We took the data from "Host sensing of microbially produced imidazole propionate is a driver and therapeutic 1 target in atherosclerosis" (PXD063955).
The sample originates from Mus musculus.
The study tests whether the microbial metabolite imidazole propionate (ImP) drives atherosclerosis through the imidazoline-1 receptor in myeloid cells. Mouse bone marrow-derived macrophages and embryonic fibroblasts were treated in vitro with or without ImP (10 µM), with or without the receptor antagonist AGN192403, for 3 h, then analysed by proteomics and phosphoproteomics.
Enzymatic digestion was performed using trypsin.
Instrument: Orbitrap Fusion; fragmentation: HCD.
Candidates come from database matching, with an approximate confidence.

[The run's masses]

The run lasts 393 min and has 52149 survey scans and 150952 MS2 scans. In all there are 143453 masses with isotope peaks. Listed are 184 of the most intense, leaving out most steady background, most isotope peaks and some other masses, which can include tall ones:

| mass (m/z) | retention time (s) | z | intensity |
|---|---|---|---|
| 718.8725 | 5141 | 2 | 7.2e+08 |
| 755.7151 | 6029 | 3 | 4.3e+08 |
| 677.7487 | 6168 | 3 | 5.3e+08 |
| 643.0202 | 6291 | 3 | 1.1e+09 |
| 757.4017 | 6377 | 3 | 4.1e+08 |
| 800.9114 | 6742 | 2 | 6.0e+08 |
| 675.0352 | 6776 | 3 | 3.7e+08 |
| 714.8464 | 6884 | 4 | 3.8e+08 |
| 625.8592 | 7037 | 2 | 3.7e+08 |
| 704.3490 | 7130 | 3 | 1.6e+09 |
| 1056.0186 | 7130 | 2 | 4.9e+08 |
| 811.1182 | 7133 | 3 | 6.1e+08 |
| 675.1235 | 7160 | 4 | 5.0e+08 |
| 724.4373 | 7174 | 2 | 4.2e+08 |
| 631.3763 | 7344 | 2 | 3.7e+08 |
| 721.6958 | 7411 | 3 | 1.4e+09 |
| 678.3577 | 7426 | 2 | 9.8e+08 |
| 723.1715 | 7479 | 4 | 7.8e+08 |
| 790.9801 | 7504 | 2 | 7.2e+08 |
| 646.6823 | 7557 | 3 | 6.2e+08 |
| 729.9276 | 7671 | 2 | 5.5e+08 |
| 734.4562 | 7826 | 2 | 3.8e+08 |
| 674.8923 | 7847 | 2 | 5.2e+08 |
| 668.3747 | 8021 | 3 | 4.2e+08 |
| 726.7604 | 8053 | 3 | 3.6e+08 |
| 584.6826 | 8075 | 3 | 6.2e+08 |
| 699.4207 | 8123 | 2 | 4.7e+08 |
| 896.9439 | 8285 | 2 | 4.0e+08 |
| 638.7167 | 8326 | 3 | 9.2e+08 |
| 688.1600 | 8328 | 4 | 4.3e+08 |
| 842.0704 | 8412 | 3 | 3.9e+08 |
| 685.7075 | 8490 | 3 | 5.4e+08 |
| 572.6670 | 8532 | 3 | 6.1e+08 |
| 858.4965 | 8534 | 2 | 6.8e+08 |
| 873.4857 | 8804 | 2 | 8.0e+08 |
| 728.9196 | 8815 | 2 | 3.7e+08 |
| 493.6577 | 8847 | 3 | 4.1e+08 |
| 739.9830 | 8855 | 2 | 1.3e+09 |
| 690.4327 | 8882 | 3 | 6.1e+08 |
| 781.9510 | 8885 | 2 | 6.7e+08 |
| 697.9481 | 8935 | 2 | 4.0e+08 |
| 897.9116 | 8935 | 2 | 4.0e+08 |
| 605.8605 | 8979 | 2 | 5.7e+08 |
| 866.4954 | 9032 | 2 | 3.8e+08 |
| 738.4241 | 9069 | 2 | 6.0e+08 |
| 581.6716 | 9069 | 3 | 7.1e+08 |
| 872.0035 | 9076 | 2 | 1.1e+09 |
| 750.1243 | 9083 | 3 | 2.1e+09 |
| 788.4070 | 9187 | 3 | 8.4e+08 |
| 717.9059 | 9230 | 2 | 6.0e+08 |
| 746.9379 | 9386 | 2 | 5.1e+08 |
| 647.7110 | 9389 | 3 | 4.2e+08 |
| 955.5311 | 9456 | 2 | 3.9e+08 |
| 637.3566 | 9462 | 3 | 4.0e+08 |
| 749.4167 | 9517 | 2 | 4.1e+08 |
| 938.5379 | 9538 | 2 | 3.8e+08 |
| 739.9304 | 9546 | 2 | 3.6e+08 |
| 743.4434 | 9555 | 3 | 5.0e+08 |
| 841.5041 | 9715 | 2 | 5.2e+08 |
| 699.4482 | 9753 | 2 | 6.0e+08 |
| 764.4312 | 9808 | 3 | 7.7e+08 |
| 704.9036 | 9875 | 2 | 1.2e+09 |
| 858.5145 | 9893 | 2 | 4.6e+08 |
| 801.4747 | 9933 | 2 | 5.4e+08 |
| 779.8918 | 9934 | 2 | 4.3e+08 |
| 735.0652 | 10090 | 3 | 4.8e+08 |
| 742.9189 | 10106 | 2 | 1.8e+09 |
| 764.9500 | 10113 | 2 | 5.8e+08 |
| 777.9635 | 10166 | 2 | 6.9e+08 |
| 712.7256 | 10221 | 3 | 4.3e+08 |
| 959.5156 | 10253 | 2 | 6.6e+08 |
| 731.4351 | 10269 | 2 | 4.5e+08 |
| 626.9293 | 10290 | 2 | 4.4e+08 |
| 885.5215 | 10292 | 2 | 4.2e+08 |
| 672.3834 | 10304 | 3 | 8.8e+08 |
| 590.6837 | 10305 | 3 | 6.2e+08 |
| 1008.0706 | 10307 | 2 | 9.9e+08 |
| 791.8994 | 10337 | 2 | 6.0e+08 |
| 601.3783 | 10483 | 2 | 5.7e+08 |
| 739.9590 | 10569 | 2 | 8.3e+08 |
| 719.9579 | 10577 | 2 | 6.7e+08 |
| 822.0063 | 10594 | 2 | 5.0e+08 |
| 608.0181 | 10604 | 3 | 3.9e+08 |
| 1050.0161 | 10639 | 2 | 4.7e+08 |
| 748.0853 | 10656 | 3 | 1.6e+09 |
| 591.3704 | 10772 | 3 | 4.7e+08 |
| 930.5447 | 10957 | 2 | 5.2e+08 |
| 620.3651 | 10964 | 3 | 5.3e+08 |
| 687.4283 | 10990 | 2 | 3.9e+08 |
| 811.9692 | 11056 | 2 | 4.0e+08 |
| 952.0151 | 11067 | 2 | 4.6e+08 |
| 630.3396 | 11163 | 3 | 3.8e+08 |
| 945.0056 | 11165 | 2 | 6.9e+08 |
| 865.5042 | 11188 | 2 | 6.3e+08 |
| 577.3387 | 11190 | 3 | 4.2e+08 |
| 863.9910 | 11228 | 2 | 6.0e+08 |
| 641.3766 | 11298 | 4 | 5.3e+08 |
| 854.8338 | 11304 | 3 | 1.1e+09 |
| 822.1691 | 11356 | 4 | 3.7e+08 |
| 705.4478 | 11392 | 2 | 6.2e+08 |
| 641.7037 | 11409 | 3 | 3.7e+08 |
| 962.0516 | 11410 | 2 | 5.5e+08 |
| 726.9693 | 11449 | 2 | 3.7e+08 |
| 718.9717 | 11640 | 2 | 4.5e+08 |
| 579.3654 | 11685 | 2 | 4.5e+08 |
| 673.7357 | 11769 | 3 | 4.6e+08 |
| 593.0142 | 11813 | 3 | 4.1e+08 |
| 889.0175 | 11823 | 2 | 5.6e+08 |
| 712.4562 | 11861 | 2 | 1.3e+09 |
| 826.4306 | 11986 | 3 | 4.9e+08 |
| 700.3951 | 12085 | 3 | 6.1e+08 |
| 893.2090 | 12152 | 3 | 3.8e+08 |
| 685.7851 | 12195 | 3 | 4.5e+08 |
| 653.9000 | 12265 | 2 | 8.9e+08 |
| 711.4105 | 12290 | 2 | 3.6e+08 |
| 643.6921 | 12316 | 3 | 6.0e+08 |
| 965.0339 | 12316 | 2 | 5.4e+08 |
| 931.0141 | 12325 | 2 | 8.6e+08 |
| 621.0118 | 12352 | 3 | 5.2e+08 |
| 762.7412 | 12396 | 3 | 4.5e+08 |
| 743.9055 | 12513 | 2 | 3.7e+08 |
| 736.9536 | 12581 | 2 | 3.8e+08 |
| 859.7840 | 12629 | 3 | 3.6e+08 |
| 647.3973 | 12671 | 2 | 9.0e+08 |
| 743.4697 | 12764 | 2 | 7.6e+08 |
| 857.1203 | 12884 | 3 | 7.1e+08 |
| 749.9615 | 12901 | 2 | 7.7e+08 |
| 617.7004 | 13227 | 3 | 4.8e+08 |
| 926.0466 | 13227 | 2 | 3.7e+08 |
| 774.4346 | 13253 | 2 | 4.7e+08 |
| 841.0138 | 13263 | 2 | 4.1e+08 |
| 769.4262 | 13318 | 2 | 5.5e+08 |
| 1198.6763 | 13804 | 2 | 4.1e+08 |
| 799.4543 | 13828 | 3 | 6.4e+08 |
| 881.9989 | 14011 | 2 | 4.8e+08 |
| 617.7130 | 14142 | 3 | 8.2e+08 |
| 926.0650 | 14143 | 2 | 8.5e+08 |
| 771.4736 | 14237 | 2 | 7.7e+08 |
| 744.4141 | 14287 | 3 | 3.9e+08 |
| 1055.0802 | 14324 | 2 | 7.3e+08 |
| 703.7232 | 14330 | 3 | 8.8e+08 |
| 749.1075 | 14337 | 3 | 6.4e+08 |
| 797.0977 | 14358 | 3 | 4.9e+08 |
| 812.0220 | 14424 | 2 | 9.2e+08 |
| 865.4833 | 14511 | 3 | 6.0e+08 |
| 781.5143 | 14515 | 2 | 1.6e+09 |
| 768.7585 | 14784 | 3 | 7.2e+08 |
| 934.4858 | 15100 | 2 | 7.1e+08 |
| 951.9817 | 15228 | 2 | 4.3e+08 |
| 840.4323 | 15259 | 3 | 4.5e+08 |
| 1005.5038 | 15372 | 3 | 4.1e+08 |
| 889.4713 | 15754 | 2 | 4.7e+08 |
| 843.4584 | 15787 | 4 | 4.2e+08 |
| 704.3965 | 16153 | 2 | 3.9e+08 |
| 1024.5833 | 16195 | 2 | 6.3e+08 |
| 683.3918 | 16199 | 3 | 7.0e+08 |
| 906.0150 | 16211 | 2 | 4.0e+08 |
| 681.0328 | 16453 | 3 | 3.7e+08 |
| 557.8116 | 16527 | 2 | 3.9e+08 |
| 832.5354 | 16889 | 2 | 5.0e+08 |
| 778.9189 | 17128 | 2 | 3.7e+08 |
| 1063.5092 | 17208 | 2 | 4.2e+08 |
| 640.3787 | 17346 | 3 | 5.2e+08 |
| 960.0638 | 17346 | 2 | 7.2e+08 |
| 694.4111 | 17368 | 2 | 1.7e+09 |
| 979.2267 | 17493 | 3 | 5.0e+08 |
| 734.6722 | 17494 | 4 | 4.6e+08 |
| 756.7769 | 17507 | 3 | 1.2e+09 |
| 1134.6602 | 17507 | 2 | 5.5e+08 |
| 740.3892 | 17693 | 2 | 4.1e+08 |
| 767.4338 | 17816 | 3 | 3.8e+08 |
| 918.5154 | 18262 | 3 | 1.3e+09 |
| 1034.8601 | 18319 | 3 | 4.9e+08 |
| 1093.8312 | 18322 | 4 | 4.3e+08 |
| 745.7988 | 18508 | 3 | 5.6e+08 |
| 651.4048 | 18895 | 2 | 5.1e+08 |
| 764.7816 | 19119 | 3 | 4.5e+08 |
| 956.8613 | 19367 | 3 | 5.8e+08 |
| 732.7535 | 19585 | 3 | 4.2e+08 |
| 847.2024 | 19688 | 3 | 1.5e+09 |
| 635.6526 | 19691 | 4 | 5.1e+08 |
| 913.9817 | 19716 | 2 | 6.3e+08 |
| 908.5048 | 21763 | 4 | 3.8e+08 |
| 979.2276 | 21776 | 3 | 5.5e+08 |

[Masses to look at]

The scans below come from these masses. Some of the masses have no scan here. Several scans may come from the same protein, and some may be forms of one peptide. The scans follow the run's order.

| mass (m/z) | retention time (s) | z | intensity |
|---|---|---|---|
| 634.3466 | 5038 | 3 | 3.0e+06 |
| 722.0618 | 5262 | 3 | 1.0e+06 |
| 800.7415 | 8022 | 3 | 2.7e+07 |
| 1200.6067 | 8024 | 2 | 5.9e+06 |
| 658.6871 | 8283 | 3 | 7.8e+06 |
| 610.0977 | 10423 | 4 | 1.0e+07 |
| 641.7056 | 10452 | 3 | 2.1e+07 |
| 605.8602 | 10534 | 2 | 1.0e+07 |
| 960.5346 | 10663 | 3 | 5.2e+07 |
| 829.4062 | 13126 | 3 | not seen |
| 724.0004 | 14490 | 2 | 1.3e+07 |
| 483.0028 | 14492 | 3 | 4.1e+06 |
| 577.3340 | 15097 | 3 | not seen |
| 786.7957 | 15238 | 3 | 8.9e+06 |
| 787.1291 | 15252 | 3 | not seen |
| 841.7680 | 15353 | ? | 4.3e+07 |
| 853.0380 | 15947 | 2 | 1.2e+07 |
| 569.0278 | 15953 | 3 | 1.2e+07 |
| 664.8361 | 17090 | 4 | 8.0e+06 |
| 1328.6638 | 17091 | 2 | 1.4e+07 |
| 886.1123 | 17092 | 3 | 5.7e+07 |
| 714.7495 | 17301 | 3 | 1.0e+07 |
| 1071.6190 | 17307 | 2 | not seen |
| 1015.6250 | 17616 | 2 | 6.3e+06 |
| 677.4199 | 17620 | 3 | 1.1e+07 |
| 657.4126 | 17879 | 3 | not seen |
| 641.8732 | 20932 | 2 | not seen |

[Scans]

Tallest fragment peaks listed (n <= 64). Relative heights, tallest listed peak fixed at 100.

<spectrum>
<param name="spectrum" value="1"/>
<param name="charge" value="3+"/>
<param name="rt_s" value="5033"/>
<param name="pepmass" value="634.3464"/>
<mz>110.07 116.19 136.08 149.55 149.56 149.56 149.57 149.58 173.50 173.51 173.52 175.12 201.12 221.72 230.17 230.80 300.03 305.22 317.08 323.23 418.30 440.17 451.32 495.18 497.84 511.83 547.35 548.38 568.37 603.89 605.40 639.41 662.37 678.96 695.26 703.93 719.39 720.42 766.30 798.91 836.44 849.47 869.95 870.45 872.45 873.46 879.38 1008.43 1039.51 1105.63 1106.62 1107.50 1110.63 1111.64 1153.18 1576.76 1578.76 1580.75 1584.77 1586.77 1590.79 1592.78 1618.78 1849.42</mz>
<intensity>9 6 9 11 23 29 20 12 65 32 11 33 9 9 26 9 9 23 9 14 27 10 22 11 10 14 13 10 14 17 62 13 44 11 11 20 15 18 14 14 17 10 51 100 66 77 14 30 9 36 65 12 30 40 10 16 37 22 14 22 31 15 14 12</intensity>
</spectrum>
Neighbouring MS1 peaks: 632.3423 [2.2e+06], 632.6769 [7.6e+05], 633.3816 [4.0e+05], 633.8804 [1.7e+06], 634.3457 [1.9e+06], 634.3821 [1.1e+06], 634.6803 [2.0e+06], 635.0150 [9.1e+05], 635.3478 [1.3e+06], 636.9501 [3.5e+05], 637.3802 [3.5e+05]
ID: (tmtpro)-GK(tmtpro)VELAAEC(cam)C(cam)R (90%)
From: Rho guanine nucleotide exchange factor 1 (Arhgef1, Q61210)
Matched peaks:
175.12,y1
495.18,y3
695.26,y5
766.30,y6
879.38,y7
1008.43,y8
1107.50,y9
511.83,b4++
568.37,b5++
603.89,b6++
639.41,b7++
703.93,b8++
305.22,whole tag

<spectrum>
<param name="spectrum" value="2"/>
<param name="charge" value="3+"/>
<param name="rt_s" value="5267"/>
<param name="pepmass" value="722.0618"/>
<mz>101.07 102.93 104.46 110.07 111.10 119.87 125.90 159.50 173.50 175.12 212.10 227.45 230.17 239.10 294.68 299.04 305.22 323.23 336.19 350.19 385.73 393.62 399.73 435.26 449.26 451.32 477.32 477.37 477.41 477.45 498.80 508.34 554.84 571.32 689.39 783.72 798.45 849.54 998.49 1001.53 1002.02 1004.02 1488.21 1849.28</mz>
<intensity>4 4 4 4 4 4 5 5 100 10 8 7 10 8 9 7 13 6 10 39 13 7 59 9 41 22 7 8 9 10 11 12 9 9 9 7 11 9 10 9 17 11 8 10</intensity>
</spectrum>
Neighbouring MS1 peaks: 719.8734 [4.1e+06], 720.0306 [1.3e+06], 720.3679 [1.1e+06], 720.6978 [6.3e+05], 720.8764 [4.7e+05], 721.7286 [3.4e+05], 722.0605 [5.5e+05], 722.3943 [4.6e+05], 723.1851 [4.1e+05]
ID: (tmtpro)-EHQVVVVAGDTGC(cam)GK(tmtpro) (99%)
From: Probable ATP-dependent RNA helicase DHX34 (Dhx34, Q9DBV3)
Matched peaks:
451.32,y1
508.34,y2
998.49,y7
571.32,b2
350.19,b3++
798.45,b4
399.73,b4++
449.26,b5++
498.80,b6++
101.07,Imm-Q
110.07,Imm-H
305.22,whole tag

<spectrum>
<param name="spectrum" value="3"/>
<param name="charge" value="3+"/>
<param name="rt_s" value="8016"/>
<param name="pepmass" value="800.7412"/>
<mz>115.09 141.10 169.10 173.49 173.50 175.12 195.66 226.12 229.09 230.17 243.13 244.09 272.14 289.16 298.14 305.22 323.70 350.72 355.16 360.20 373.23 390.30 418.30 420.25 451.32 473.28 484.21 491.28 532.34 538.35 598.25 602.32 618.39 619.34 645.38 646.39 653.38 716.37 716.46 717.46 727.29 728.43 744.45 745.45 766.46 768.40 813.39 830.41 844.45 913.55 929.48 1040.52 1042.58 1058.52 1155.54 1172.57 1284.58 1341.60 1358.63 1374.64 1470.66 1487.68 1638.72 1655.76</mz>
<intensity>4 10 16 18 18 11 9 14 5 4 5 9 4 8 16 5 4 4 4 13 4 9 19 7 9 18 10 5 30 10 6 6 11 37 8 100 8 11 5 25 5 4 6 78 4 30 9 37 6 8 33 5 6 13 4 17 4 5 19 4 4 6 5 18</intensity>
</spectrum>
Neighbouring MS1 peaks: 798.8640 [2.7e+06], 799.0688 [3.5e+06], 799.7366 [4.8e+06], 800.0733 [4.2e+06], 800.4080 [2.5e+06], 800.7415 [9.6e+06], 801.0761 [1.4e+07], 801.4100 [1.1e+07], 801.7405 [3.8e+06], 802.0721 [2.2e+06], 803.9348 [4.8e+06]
ID: (tmtpro)-INNVPAEGENEVNNELANR (99%)
From: CYFIP-related Rac1 interactor B (Cyrib, Q921M7)
Matched peaks:
175.12,y1
289.16,y2
360.20,y3
473.28,y4
602.32,y5
716.37,y6
830.41,y7
929.48,y8
1058.52,y9
1172.57,y10
1358.63,y12
1487.68,y13
1655.76,y15
418.30,b1
532.34,b2
646.39,b3
745.45,b4
913.55,b6
1042.58,b7
272.14,y2-NH3
813.39,y7-NH3
1040.52,y9-H2O
1155.54,y10-NH3
1284.58,y11-NH3
1341.60,y12-NH3
1470.66,y13-NH3
728.43,b4-NH3
390.30,a1
618.39,a3
717.46,a4
141.10,int. PA-CO
169.10,int. PA
229.09,int. NN
243.13,int. EL
244.09,int. EN
298.14,int. PAE
355.16,int. PAEG
484.21,int. PAEGE
598.25,int. PAEGEN
305.22,whole tag
Probable co-eluting peptide: (tmtpro)-DAQPQLEEADDDLDSK(tmtpro), charge 3, m/z 799.74; its peaks: y1 451.32, b2 491.28, y2 538.35, b3 619.34, y3 653.38, y4 766.46, b5 844.45

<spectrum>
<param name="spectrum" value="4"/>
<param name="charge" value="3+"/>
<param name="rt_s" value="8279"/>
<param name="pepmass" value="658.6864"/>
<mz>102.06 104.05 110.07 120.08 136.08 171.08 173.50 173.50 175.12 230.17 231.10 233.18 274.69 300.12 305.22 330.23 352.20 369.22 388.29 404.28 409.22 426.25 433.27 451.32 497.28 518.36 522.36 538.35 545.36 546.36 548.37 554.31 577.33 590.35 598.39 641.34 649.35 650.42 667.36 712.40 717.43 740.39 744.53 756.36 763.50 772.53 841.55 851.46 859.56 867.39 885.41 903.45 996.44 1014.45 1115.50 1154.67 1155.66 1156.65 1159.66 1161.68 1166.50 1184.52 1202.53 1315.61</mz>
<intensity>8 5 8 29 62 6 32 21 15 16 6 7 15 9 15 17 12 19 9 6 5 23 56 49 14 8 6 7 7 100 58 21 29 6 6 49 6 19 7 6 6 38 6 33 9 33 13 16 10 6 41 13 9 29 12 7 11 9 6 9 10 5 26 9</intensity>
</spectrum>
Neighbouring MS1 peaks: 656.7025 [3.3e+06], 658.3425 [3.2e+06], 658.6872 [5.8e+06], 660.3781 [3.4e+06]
ID: (tmtpro)-QILLSTEEDSGAGPPR (99%)
From: Rho guanine nucleotide exchange factor 1 (Arhgef1, Q61210)
Matched peaks:
175.12,y1
369.22,y3
426.25,y4
497.28,y5
554.31,y6
641.34,y7
756.36,y8
885.41,y9
1014.45,y10
1115.50,y11
1202.53,y12
1315.61,y13
433.27,b1
546.36,b2
772.53,b4
859.56,b5
352.20,y3-NH3
409.22,y4-NH3
867.39,y9-H2O
996.44,y10-H2O
1184.52,y12-H2O
841.55,b5-H2O
518.36,a2
744.53,a4
231.10,int. TE
102.06,Imm-E
305.22,whole tag

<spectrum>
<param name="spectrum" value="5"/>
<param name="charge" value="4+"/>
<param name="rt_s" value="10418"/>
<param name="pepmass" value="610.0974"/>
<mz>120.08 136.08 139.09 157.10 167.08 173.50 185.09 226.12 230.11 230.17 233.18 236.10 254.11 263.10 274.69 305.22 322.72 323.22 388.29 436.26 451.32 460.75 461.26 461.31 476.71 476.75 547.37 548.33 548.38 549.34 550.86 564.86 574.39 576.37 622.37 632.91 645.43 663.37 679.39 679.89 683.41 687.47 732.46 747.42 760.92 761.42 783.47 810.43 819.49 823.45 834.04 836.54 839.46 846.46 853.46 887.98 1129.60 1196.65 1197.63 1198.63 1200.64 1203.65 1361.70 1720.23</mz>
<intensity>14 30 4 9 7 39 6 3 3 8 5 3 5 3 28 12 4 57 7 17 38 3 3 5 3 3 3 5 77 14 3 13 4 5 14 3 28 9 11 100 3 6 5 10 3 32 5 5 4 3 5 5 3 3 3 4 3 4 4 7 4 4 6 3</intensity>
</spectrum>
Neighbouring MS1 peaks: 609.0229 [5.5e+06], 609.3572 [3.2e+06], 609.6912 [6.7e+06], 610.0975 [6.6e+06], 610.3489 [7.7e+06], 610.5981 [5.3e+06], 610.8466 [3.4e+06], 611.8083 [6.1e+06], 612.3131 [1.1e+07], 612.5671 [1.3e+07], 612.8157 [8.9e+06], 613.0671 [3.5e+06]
ID: (tmtpro)-MLFK(tmtpro)DDYPSSPPK(tmtpro) (99%)
From: SUMO-conjugating enzyme UBC9 (Ube2i, P63280)
Matched peaks:
451.32,y1
548.38,y2
274.69,y2++
645.43,y3
323.22,y3++
732.46,y4
819.49,y5
436.26,b1
549.34,b2
564.86,b4++
622.37,b5++
679.89,b6++
761.42,b7++
853.46,b9++
887.98,b10-H2O++
157.10,int. PS-CO
167.08,int. PS-H2O
185.09,int. PS
663.37,int. K(tmtpro)DD
810.43,int. FK(tmtpro)DD
120.08,Imm-F
136.08,Imm-Y
305.22,whole tag

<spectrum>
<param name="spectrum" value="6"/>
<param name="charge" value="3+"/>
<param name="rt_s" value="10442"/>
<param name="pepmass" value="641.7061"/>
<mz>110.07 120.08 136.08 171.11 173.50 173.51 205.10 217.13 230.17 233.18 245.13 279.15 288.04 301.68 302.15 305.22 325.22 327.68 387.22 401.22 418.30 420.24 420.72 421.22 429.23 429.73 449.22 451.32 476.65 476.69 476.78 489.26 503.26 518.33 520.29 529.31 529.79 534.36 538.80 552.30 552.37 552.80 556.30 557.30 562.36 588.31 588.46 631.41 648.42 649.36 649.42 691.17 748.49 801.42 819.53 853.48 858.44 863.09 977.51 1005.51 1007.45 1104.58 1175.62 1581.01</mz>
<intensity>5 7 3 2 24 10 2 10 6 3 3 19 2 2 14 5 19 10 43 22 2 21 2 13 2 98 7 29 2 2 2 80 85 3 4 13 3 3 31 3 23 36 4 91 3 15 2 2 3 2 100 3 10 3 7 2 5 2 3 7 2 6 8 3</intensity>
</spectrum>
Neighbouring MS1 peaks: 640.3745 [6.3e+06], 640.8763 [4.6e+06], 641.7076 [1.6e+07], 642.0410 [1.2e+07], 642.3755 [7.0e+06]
ID: (tmtpro)-DHPFGFVAVPTK(tmtpro) (99%)
From: SUMO-conjugating enzyme UBC9 (Ube2i, P63280)
Matched peaks:
451.32,y1
552.37,y2
649.42,y3
325.22,y3++
748.49,y4
819.53,y5
420.24,b1
557.30,b2
279.15,b2++
327.68,b3++
801.42,b4
401.22,b4++
858.44,b5
429.73,b5++
1005.51,b6
503.26,b6++
1104.58,b7
552.80,b7++
1175.62,b8
588.31,b8++
534.36,y2-H2O
631.41,y3-H2O
420.72,b5-H2O++
529.31,a2
171.11,int. VA
205.10,int. FG
217.13,int. PF-CO
245.13,int. PF
302.15,int. PFG
449.22,int. PFGF
110.07,Imm-H
120.08,Imm-F
305.22,whole tag

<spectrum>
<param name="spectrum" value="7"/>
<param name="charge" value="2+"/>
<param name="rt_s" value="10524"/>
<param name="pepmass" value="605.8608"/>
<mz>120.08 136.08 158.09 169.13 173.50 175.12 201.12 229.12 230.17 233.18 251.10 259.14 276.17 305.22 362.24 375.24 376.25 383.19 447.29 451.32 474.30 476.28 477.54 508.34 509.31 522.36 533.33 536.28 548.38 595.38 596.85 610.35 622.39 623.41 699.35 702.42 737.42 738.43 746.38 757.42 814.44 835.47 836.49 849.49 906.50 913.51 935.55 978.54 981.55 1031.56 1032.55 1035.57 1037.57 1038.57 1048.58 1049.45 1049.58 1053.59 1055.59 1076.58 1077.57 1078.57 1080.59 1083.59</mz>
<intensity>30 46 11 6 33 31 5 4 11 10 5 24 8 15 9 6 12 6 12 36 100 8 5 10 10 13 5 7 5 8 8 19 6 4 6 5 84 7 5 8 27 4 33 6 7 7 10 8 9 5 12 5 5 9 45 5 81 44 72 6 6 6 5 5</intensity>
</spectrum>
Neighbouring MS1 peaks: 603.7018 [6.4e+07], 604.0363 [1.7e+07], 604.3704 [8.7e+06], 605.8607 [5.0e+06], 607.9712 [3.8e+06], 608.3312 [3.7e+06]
ID: (tmtpro)-GFLDVVTR (99%)
From: UDP-N-acetylhexosamine pyrophosphorylase-like protein 1 (Uap1l1, Q3TW96)
Matched peaks:
175.12,y1
276.17,y2
375.24,y3
474.30,y4
702.42,y6
849.49,y7
362.24,b1
509.31,b2
622.39,b3
737.42,b4
836.49,b5
935.55,b6
158.09,y1-NH3
259.14,y2-NH3
596.85,p-H2O++
120.08,Imm-F
305.22,whole tag

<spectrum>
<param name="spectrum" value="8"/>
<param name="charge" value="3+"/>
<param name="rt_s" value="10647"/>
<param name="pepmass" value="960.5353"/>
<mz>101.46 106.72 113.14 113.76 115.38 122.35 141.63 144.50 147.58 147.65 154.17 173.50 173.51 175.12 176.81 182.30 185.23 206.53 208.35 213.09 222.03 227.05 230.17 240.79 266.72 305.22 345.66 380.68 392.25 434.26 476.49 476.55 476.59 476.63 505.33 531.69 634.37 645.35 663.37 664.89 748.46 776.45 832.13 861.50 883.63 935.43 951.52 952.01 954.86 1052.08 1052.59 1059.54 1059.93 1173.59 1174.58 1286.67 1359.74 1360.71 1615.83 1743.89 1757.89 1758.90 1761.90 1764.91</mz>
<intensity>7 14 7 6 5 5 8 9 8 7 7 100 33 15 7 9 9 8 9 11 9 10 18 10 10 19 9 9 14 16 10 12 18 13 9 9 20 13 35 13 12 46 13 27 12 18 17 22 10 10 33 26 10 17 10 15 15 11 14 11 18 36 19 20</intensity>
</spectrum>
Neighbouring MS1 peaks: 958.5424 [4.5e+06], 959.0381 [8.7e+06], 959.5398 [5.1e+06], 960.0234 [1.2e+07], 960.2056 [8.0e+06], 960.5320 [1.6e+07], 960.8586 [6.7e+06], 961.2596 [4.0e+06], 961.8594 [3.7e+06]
ID: no confident match

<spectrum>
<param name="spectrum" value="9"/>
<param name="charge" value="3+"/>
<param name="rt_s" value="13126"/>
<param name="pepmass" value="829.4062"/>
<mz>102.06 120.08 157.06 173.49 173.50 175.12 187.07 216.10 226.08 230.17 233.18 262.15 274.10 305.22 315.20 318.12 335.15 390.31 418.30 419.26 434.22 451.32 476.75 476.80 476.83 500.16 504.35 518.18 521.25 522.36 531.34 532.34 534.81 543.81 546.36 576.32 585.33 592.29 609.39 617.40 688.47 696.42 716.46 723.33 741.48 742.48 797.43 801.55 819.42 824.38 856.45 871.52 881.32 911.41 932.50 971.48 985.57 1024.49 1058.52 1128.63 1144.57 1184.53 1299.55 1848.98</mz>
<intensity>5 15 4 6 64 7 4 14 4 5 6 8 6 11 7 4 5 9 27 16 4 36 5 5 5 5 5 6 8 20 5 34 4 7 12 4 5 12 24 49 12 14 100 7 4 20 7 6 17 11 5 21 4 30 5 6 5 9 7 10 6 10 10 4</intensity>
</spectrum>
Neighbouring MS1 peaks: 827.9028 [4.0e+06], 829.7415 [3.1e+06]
ID: (tmtpro)-NLPIENTTDC(cam)LSTMASVC(cam)R (99%)
From: CYFIP-related Rac1 interactor B (Cyrib, Q921M7)
Matched peaks:
175.12,y1
335.15,y2
434.22,y3
521.25,y4
592.29,y5
723.33,y6
824.38,y7
911.41,y8
1024.49,y9
1184.53,y10
1299.55,y11
419.26,b1
532.34,b2
742.48,b4
871.52,b5
985.57,b6
318.12,y2-NH3
504.35,a2
102.06,Imm-E
305.22,whole tag

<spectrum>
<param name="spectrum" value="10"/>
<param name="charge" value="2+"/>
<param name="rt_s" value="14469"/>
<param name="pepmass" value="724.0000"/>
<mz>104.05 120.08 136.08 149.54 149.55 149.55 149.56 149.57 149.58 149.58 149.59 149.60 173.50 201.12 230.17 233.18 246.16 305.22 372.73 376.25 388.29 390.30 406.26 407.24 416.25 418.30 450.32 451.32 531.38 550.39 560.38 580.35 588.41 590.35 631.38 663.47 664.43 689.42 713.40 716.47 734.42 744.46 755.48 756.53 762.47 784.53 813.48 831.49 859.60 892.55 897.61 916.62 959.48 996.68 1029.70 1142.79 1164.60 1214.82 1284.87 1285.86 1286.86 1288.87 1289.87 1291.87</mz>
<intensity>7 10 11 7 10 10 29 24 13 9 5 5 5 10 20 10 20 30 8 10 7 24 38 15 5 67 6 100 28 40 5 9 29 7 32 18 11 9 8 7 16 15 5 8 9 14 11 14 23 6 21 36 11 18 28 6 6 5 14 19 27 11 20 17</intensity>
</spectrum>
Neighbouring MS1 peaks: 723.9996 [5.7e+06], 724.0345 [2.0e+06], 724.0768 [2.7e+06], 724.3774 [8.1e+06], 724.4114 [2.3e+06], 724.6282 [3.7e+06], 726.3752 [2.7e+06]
ID: (tmtpro)-LLGPVLVK(tmtpro) (99%)
From: Prefoldin subunit 6 (Pfdn6, Q03958)
Matched peaks:
451.32,y1
550.39,y2
663.47,y3
859.60,y5
916.62,y6
1029.70,y7
418.30,b1
531.38,b2
588.41,b3
784.53,b5
897.61,b6
996.68,b7
390.30,a1
756.53,a5
305.22,whole tag
Probable co-eluting peptide: (tmtpro)-TPQISMSDIDLNVK(tmtpro), charge 3, m/z 723.74; its peaks: b3 631.38, y3 664.43, b4 744.46, b5 831.49, y5 892.55, b8 1164.60

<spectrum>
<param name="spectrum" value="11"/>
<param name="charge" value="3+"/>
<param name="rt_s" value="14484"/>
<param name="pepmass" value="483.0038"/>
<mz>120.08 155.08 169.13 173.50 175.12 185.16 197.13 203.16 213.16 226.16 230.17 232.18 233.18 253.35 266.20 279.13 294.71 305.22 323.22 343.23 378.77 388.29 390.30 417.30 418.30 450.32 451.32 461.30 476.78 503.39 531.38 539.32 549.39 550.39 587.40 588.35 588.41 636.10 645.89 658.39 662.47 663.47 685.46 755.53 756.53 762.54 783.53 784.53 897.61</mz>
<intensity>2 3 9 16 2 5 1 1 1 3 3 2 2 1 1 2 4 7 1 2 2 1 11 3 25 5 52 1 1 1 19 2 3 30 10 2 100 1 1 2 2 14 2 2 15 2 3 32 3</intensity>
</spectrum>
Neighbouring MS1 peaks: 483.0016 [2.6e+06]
Same neutral mass as scan 10, in a different charge state and at about the same time. The peaks in common include scan 10's b1, b2, b3, b5, b6, y1, y2 and y3.
ID: (tmtpro)-LLGPVLVK(tmtpro) (99%)
From: Prefoldin subunit 6 (Pfdn6, Q03958)
Matched peaks:
451.32,y1
550.39,y2
663.47,y3
762.54,y4
418.30,b1
531.38,b2
588.41,b3
685.46,b4
784.53,b5
897.61,b6
390.30,a1
503.39,a2
756.53,a5
155.08,int. GP
169.13,int. PV-CO
185.16,int. VL-CO
197.13,int. PV
213.16,int. VL
305.22,whole tag

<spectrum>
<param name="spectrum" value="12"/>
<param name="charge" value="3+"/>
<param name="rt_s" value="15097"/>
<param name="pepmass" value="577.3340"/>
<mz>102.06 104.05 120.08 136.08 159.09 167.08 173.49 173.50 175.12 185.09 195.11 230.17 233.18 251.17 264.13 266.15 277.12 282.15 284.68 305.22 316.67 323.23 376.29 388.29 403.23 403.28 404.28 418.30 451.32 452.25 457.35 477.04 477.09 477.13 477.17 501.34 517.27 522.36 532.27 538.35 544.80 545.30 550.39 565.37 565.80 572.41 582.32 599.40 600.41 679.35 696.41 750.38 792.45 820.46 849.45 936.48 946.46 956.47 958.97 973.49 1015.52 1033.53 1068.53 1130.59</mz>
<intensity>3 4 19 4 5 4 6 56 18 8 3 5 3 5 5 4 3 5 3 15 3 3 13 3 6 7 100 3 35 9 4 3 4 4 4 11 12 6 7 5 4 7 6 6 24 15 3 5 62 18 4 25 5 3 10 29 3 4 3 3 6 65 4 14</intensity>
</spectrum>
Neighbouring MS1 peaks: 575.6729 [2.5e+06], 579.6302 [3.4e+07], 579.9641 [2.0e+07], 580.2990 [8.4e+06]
ID: (tmtpro)-VPVPPSVAFELDR (99%)
From: Rho guanine nucleotide exchange factor 1 (Arhgef1, Q61210)
Matched peaks:
175.12,y1
403.23,y3
532.27,y4
679.35,y5
750.38,y6
849.45,y7
936.48,y8
1033.53,y9
517.27,y9++
1130.59,y10
565.80,y10++
404.28,b1
501.34,b2
600.41,b3
1015.52,y9-H2O
376.29,a1
572.41,a3
167.08,int. PS-H2O
185.09,int. PS
195.11,int. PP
264.13,int. PPS-H2O
277.12,int. FE
282.15,int. PPS
452.25,int. PPSVA
102.06,Imm-E
120.08,Imm-F
305.22,whole tag

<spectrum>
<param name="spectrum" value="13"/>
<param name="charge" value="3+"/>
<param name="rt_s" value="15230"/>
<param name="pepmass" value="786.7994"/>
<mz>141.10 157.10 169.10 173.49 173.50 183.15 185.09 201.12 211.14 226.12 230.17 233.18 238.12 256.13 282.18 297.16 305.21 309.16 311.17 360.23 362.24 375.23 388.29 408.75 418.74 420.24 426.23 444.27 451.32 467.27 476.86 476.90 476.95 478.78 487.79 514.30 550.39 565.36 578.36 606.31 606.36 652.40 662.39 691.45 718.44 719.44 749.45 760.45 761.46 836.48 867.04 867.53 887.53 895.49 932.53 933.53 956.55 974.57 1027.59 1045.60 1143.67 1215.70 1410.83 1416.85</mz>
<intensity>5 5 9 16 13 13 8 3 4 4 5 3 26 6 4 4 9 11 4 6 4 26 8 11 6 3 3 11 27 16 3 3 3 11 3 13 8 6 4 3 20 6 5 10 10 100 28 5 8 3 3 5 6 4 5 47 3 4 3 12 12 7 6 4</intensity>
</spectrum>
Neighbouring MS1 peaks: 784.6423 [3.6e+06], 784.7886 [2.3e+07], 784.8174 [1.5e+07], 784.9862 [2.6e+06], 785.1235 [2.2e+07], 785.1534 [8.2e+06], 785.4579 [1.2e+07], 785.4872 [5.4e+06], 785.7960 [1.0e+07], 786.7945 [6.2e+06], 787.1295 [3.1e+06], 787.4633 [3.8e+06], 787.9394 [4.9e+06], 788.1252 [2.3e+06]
ID: (tmtpro)-GPFLPASAVAPIPSPSNK(tmtpro) (90%)
From: FAST kinase domain-containing protein 4 (Tbrg4, Q91YM4)
Matched peaks:
451.32,y1
565.36,y2
652.40,y3
749.45,y4
375.23,y4++
836.48,y5
418.74,y5++
933.53,y6
467.27,y6++
1143.67,y8
362.24,b1
606.36,b3
719.44,b4
887.53,b6
974.57,b7
1045.60,b8
1215.70,b10
956.55,b7-H2O
1027.59,b8-H2O
578.36,a3
691.45,a4
141.10,int. PA-CO
157.10,int. PS-CO
169.10,int. PA
183.15,int. LP-CO
185.09,int. PS
211.14,int. LP
238.12,int. PAS-H2O
256.13,int. PAS
282.18,int. LPA
426.23,int. PASAV
305.21,whole tag

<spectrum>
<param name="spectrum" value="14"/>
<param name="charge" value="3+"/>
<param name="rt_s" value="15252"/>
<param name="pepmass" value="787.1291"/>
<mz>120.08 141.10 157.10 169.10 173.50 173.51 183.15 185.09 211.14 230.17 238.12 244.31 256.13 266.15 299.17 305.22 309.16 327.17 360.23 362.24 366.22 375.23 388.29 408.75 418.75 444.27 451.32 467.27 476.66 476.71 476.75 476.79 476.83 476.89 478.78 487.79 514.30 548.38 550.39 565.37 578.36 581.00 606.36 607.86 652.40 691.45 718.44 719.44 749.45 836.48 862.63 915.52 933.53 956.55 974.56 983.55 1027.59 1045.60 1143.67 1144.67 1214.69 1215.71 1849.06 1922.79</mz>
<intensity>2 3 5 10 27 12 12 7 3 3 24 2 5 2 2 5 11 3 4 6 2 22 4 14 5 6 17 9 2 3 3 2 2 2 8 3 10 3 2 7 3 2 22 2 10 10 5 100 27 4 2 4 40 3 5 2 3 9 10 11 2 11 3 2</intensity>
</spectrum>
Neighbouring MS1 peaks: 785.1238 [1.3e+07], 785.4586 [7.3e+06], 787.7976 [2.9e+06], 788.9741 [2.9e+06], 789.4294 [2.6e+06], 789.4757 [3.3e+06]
ID: (tmtpro)-GPFLPASAVAPIPSPSNK(tmtpro) selected as M+1 (99%)
From: FAST kinase domain-containing protein 4 (Tbrg4, Q91YM4)
Matched peaks:
451.32,y1
565.37,y2
652.40,y3
749.45,y4
375.23,y4++
836.48,y5
418.75,y5++
933.53,y6
467.27,y6++
1143.67,y8
607.86,y9++
362.24,b1
606.36,b3
719.44,b4
974.56,b7
1045.60,b8
1144.67,b9
1215.71,b10
366.22,y4-H2O++
915.52,y6-H2O
956.55,b7-H2O
1027.59,b8-H2O
578.36,a3
691.45,a4
141.10,int. PA-CO
157.10,int. PS-CO
169.10,int. PA
183.15,int. LP-CO
185.09,int. PS
211.14,int. LP
238.12,int. PAS-H2O
256.13,int. PAS
327.17,int. PASA
120.08,Imm-F
305.22,whole tag

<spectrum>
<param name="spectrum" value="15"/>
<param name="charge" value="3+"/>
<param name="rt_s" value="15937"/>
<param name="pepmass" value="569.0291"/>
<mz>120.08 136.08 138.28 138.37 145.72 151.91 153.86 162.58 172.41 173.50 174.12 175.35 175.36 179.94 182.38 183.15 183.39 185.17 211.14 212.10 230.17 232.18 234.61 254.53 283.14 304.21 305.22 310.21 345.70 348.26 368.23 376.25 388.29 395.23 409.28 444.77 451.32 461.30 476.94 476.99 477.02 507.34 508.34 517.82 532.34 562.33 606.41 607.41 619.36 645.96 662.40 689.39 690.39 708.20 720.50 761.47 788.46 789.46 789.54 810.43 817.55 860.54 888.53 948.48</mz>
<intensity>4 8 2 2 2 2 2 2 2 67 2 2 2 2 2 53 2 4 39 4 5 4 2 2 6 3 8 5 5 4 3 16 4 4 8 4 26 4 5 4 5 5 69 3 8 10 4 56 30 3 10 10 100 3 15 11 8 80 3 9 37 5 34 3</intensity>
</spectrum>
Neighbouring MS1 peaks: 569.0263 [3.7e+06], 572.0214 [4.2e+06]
ID: (tmtpro)-AWGAVVPLVGK(tmtpro) (99%)
From: CYFIP-related Rac1 interactor B (Cyrib, Q921M7)
Matched peaks:
451.32,y1
508.34,y2
607.41,y3
304.21,y3++
720.50,y4
817.55,y5
409.28,y5++
376.25,b1
562.33,b2
619.36,b3
690.39,b4
789.46,b5
888.53,b6
348.26,a1
662.40,a4
761.47,a5
860.54,a6
183.15,int. PL-CO
211.14,int. PL
310.21,int. VPL
305.22,whole tag

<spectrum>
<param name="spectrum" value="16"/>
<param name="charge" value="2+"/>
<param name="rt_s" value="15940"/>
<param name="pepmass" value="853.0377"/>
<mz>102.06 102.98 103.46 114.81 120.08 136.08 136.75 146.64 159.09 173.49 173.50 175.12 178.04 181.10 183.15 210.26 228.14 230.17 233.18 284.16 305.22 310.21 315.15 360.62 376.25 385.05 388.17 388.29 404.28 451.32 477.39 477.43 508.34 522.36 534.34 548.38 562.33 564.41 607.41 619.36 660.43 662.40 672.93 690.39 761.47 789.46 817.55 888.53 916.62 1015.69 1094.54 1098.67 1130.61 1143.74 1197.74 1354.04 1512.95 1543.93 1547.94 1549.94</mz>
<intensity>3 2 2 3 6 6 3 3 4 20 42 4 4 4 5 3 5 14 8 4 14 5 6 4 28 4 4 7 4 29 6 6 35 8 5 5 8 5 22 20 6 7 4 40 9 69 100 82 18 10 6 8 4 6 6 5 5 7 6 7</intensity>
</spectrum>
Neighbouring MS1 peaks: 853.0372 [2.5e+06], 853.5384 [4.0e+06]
The same neutral mass as scan 15, in a different charge state and at about the same time. Shared peaks include that scan's b3, b4, b5, b6, y1, y2, y3 and y5.
ID: (tmtpro)-AWGAVVPLVGK(tmtpro) (99%)
From: CYFIP-related Rac1 interactor B (Cyrib, Q921M7)
Matched peaks:
451.32,y1
508.34,y2
607.41,y3
817.55,y5
916.62,y6
1015.69,y7
1143.74,y9
376.25,b1
562.33,b2
619.36,b3
690.39,b4
789.46,b5
888.53,b6
1098.67,b8
1197.74,b9
534.34,a2
662.40,a4
761.47,a5
228.14,int. GAV
310.21,int. VPL
315.15,int. WGA
159.09,Imm-W
305.22,whole tag

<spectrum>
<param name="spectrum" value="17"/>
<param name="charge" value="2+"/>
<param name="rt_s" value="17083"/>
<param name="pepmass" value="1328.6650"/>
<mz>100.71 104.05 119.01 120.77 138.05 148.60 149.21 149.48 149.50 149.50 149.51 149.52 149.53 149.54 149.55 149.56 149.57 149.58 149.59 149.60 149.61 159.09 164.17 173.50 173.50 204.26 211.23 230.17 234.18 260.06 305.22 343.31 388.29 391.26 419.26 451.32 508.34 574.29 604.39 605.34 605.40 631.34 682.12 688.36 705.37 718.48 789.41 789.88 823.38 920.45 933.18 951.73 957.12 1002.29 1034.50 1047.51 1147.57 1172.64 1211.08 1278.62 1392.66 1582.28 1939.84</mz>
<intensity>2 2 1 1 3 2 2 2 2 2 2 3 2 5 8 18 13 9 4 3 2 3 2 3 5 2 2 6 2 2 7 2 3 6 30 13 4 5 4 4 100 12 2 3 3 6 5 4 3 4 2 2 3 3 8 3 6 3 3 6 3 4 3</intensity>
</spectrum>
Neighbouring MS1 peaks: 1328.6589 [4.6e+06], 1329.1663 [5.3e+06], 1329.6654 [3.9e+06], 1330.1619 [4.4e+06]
ID: (tmtpro)-NPDGTMNLMNWEC(cam)AIPGK(tmtpro) (99%)
From: SUMO-conjugating enzyme UBC9 (Ube2i, P63280)
Matched peaks:
451.32,y1
508.34,y2
605.40,y3
718.48,y4
419.26,b1
631.34,b3
688.36,b4
789.41,b5
920.45,b6
1034.50,b7
1147.57,b8
1278.62,b9
1392.66,b10
391.26,a1
104.05,Imm-M
159.09,Imm-W
305.22,whole tag

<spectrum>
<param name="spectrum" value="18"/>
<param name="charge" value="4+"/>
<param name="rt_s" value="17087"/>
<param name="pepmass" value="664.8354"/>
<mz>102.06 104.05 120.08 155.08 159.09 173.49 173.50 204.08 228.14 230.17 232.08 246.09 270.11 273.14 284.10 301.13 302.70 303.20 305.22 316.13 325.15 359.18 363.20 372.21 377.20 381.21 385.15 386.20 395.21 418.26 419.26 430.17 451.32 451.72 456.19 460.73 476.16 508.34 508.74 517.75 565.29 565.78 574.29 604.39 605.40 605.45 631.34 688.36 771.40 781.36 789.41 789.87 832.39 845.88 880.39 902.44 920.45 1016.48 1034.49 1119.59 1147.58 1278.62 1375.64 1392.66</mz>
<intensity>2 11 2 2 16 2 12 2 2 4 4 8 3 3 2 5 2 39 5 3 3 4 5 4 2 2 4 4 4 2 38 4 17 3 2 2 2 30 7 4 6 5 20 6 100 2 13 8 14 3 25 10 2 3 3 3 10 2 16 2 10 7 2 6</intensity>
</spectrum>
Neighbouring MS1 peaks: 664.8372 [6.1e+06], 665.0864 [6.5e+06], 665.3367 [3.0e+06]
The same neutral mass as scan 17, at another charge and at about the same time. Recurring here: that scan's b6, b7, b8, b9, b10, y1, y2 and y3.
ID: (tmtpro)-NPDGTMNLMNWEC(cam)AIPGK(tmtpro) (99%)
From: SUMO-conjugating enzyme UBC9 (Ube2i, P63280)
Matched peaks:
451.32,y1
508.34,y2
605.40,y3
303.20,y3++
419.26,b1
631.34,b3
688.36,b4
789.41,b5
920.45,b6
1034.49,b7
1147.58,b8
1278.62,b9
1392.66,b10
771.40,b5-H2O
902.44,b6-H2O
1016.48,b7-H2O
1375.64,b10-NH3
1119.59,a8
155.08,int. PG
204.08,int. C(cam)A-CO
228.14,int. NL
232.08,int. C(cam)A
246.09,int. MN
270.11,int. PDG
273.14,int. NW-CO
301.13,int. NW
316.13,int. WE
359.18,int. MNL
430.17,int. NWE
476.16,int. WEC(cam)
102.06,Imm-E
104.05,Imm-M
159.09,Imm-W
305.22,whole tag

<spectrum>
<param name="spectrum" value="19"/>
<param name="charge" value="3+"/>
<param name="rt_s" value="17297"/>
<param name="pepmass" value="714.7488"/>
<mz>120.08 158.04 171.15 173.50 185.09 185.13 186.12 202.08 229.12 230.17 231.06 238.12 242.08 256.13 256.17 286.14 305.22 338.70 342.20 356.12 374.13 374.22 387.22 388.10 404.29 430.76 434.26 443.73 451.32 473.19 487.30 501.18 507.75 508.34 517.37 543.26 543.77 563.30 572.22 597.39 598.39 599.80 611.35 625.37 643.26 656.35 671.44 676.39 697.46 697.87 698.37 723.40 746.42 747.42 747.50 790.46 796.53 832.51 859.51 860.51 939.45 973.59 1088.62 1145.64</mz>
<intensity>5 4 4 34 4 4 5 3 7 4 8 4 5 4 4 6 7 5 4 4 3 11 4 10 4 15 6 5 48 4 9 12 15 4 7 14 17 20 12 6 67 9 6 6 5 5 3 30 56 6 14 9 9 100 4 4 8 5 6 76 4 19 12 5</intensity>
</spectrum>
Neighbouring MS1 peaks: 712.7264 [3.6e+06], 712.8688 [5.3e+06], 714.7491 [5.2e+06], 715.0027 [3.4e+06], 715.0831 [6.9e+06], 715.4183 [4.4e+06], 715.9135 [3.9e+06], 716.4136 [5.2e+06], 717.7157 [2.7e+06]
ID: (tmtpro)-EELALLDGSNVVFK(tmtpro) (99%)
From: Prefoldin subunit 6 (Pfdn6, Q03958)
Matched peaks:
451.32,y1
598.39,y2
697.46,y3
796.53,y4
434.26,b1
563.30,b2
676.39,b3
747.42,b4
860.51,b5
973.59,b6
1088.62,b7
1145.64,b8
832.51,a5
185.13,int. LA
202.08,int. SN
229.12,int. LD
286.14,int. LDG
342.20,int. LLD
374.13,int. DGSN
120.08,Imm-F
305.22,whole tag

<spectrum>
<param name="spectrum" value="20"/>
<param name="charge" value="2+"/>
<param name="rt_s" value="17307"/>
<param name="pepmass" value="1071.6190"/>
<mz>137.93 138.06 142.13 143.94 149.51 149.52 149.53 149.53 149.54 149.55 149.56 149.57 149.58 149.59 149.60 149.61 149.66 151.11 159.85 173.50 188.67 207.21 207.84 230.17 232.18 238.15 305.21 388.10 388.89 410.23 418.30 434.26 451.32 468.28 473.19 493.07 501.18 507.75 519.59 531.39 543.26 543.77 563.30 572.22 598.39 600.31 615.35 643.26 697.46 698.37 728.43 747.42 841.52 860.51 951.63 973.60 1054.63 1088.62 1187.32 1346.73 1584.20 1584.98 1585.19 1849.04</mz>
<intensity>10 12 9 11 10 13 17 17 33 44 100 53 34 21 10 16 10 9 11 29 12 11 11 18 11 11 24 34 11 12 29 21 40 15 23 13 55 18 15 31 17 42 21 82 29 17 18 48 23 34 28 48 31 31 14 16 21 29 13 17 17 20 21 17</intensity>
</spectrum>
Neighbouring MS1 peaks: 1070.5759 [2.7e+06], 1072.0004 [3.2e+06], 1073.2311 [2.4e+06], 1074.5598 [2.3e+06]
Same neutral mass as scan 19, at another charge and at about the same time. Shared peaks include that scan's b2, b4, b5, b6, b7, y1, y2 and y3.
ID: (tmtpro)-EELALLDGSNVVFK(tmtpro) (99%)
From: Prefoldin subunit 6 (Pfdn6, Q03958)
Matched peaks:
451.32,y1
598.39,y2
697.46,y3
1054.63,y7
434.26,b1
563.30,b2
747.42,b4
860.51,b5
973.60,b6
1088.62,b7
1346.73,b10
305.21,whole tag

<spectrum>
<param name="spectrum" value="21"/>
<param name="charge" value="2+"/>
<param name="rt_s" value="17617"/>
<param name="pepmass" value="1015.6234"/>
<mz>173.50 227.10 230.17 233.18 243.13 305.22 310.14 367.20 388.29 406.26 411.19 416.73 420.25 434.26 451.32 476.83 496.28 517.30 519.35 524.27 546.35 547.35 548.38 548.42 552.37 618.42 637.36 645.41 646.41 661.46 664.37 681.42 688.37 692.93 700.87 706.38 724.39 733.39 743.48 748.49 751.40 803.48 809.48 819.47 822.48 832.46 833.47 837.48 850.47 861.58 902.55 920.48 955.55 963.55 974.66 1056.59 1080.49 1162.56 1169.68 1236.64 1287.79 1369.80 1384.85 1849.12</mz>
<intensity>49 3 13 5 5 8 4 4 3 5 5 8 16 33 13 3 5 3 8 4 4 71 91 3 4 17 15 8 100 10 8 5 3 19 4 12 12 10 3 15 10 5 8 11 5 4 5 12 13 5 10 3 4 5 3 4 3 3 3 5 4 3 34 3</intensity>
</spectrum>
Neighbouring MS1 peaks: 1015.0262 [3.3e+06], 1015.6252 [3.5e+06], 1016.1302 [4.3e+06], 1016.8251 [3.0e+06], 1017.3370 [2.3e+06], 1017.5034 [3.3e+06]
ID: (tmtpro)-ELVPPDTLLSLPK(tmtpro) (99%)
From: Rho guanine nucleotide exchange factor 1 (Arhgef1, Q61210)
Matched peaks:
451.32,y1
548.38,y2
661.46,y3
748.49,y4
861.58,y5
974.66,y6
1287.79,y9
1384.85,y10
692.93,y10++
434.26,b1
547.35,b2
646.41,b3
743.48,b4
955.55,b6
1056.59,b7
1169.68,b8
1369.80,b10
406.26,a1
519.35,a2
618.42,a3
310.14,int. PPD
411.19,int. PPDT
524.27,int. PPDTL
637.36,int. PPDTLL
305.22,whole tag

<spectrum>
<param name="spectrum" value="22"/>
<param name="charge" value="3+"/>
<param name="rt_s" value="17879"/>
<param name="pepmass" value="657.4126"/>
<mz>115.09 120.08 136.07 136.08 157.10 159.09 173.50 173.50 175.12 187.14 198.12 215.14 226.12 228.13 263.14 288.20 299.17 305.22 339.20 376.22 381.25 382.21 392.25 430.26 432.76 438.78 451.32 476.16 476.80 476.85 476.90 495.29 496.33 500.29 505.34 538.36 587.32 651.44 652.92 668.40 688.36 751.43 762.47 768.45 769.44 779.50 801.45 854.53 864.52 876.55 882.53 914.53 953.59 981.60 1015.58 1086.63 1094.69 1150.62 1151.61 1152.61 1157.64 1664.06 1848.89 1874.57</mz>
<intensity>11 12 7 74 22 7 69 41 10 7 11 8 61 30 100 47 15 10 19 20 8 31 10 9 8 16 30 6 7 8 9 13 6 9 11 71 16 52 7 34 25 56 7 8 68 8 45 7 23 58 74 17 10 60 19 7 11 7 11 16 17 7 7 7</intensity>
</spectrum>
ID: (tmtpro)-SLYTLVLPQISK(tmtpro) (99%)
From: FAST kinase domain-containing protein 4 (Tbrg4, Q91YM4)
Matched peaks:
451.32,y1
538.36,y2
651.44,y3
779.50,y4
876.55,y5
438.78,y5++
392.25,b1
505.34,b2
668.40,b3
769.44,b4
882.53,b5
981.60,b6
1094.69,b7
762.47,y4-NH3
381.25,y4-H2O++
430.26,y5-NH3++
751.43,b4-H2O
864.52,b5-H2O
854.53,a5
187.14,int. TL-CO
198.12,int. PQ-CO
215.14,int. TL
226.12,int. PQ
339.20,int. LPQ
136.08,Imm-Y
305.22,whole tag

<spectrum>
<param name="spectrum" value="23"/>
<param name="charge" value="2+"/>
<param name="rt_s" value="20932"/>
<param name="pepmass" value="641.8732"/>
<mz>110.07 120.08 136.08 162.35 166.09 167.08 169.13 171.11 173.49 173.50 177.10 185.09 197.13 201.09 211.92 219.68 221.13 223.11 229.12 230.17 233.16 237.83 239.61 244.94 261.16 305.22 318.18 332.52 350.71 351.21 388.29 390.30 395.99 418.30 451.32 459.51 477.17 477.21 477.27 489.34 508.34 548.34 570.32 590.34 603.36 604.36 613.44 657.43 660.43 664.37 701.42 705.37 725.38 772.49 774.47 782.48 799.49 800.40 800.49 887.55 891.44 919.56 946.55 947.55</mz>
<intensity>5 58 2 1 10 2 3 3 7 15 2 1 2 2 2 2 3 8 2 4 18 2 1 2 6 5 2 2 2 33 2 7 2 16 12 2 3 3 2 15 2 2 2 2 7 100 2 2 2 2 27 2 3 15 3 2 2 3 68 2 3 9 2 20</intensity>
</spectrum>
ID: (tmtpro)-LADPVFIGF (99%)
From: UDP-N-acetylhexosamine pyrophosphorylase-like protein 1 (Uap1l1, Q3TW96)
Matched peaks:
166.09,y1
223.11,y2
418.30,b1
489.34,b2
604.36,b3
701.42,b4
800.49,b5
947.55,b6
318.18,y3-H2O
782.48,b5-H2O
390.30,a1
772.49,a5
919.56,a6
169.13,int. PV-CO
171.11,int. IG
197.13,int. PV
233.16,int. FI-CO
261.16,int. FI
120.08,Imm-F
305.22,whole tag

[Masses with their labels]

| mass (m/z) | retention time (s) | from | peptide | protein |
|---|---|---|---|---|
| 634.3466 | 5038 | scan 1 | (tmtpro)-GK(tmtpro)VELAAEC(cam)C(cam)R | Arhgef1 |
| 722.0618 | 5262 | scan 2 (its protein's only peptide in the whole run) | (tmtpro)-EHQVVVVAGDTGC(cam)GK(tmtpro) | Dhx34 (rests on one peptide) |
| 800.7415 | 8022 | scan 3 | (tmtpro)-INNVPAEGENEVNNELANR | Cyrib |
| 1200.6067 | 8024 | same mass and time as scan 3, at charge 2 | (tmtpro)-INNVPAEGENEVNNELANR | Cyrib |
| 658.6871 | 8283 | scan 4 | (tmtpro)-QILLSTEEDSGAGPPR | Arhgef1 |
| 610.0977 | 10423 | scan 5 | (tmtpro)-MLFK(tmtpro)DDYPSSPPK(tmtpro) | Ube2i |
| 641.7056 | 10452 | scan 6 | (tmtpro)-DHPFGFVAVPTK(tmtpro) | Ube2i |
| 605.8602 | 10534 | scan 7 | (tmtpro)-GFLDVVTR | Uap1l1 |
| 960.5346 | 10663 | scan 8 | no label | - |
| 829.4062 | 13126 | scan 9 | (tmtpro)-NLPIENTTDC(cam)LSTMASVC(cam)R | Cyrib |
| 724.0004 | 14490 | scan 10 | (tmtpro)-LLGPVLVK(tmtpro) | Pfdn6 |
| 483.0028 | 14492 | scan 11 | (tmtpro)-LLGPVLVK(tmtpro) | Pfdn6 |
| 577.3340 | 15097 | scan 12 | (tmtpro)-VPVPPSVAFELDR | Arhgef1 |
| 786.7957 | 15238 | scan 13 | (tmtpro)-GPFLPASAVAPIPSPSNK(tmtpro) | Tbrg4 |
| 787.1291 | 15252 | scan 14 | (tmtpro)-GPFLPASAVAPIPSPSNK(tmtpro) selected as M+1 | Tbrg4 |
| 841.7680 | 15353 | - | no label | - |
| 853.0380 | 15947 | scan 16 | (tmtpro)-AWGAVVPLVGK(tmtpro) | Cyrib |
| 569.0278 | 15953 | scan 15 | (tmtpro)-AWGAVVPLVGK(tmtpro) | Cyrib |
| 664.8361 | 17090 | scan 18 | (tmtpro)-NPDGTMNLMNWEC(cam)AIPGK(tmtpro) | Ube2i |
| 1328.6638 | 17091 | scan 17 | (tmtpro)-NPDGTMNLMNWEC(cam)AIPGK(tmtpro) | Ube2i |
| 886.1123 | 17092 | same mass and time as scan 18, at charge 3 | (tmtpro)-NPDGTMNLMNWEC(cam)AIPGK(tmtpro) | Ube2i |
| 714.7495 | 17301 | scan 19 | (tmtpro)-EELALLDGSNVVFK(tmtpro) | Pfdn6 |
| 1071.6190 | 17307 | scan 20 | (tmtpro)-EELALLDGSNVVFK(tmtpro) | Pfdn6 |
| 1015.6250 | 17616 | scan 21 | (tmtpro)-ELVPPDTLLSLPK(tmtpro) | Arhgef1 |
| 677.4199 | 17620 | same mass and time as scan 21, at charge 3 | (tmtpro)-ELVPPDTLLSLPK(tmtpro) | Arhgef1 |
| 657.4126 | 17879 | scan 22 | (tmtpro)-SLYTLVLPQISK(tmtpro) | Tbrg4 |
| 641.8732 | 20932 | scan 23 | (tmtpro)-LADPVFIGF | Uap1l1 |

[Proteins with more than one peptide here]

- Scans 1, 4, 12 and 21: 4 peptides of Rho guanine nucleotide exchange factor 1 (Arhgef1, Q61210). These scans cover residues 110-122, 399-411, 585-595 and 835-850 of its 920 residues.
- Scans 3, 9, 15 and 16: 3 peptides of CYFIP-related Rac1 interactor B (Cyrib, Q921M7). These scans cover residues 79-89, 168-186 and 214-232 of its 324 residues.
- Scans 5, 6, 17 and 18: 3 peptides of SUMO-conjugating enzyme UBC9 (Ube2i, P63280). These scans cover residues 19-48 and 62-74 of its 158 residues.
- Scans 7 and 23: 2 peptides of UDP-N-acetylhexosamine pyrophosphorylase-like protein 1 (Uap1l1, Q3TW96). These scans cover residues 262-270 and 339-346 of its 507 residues.
- Scans 10, 11, 19 and 20: 2 peptides of Prefoldin subunit 6 (Pfdn6, Q03958). These scans cover residues 45-66 of its 127 residues.
- Scans 13, 14 and 22: 2 peptides of FAST kinase domain-containing protein 4 (Tbrg4, Q91YM4). These scans cover residues 150-161 and 469-486 of its 630 residues.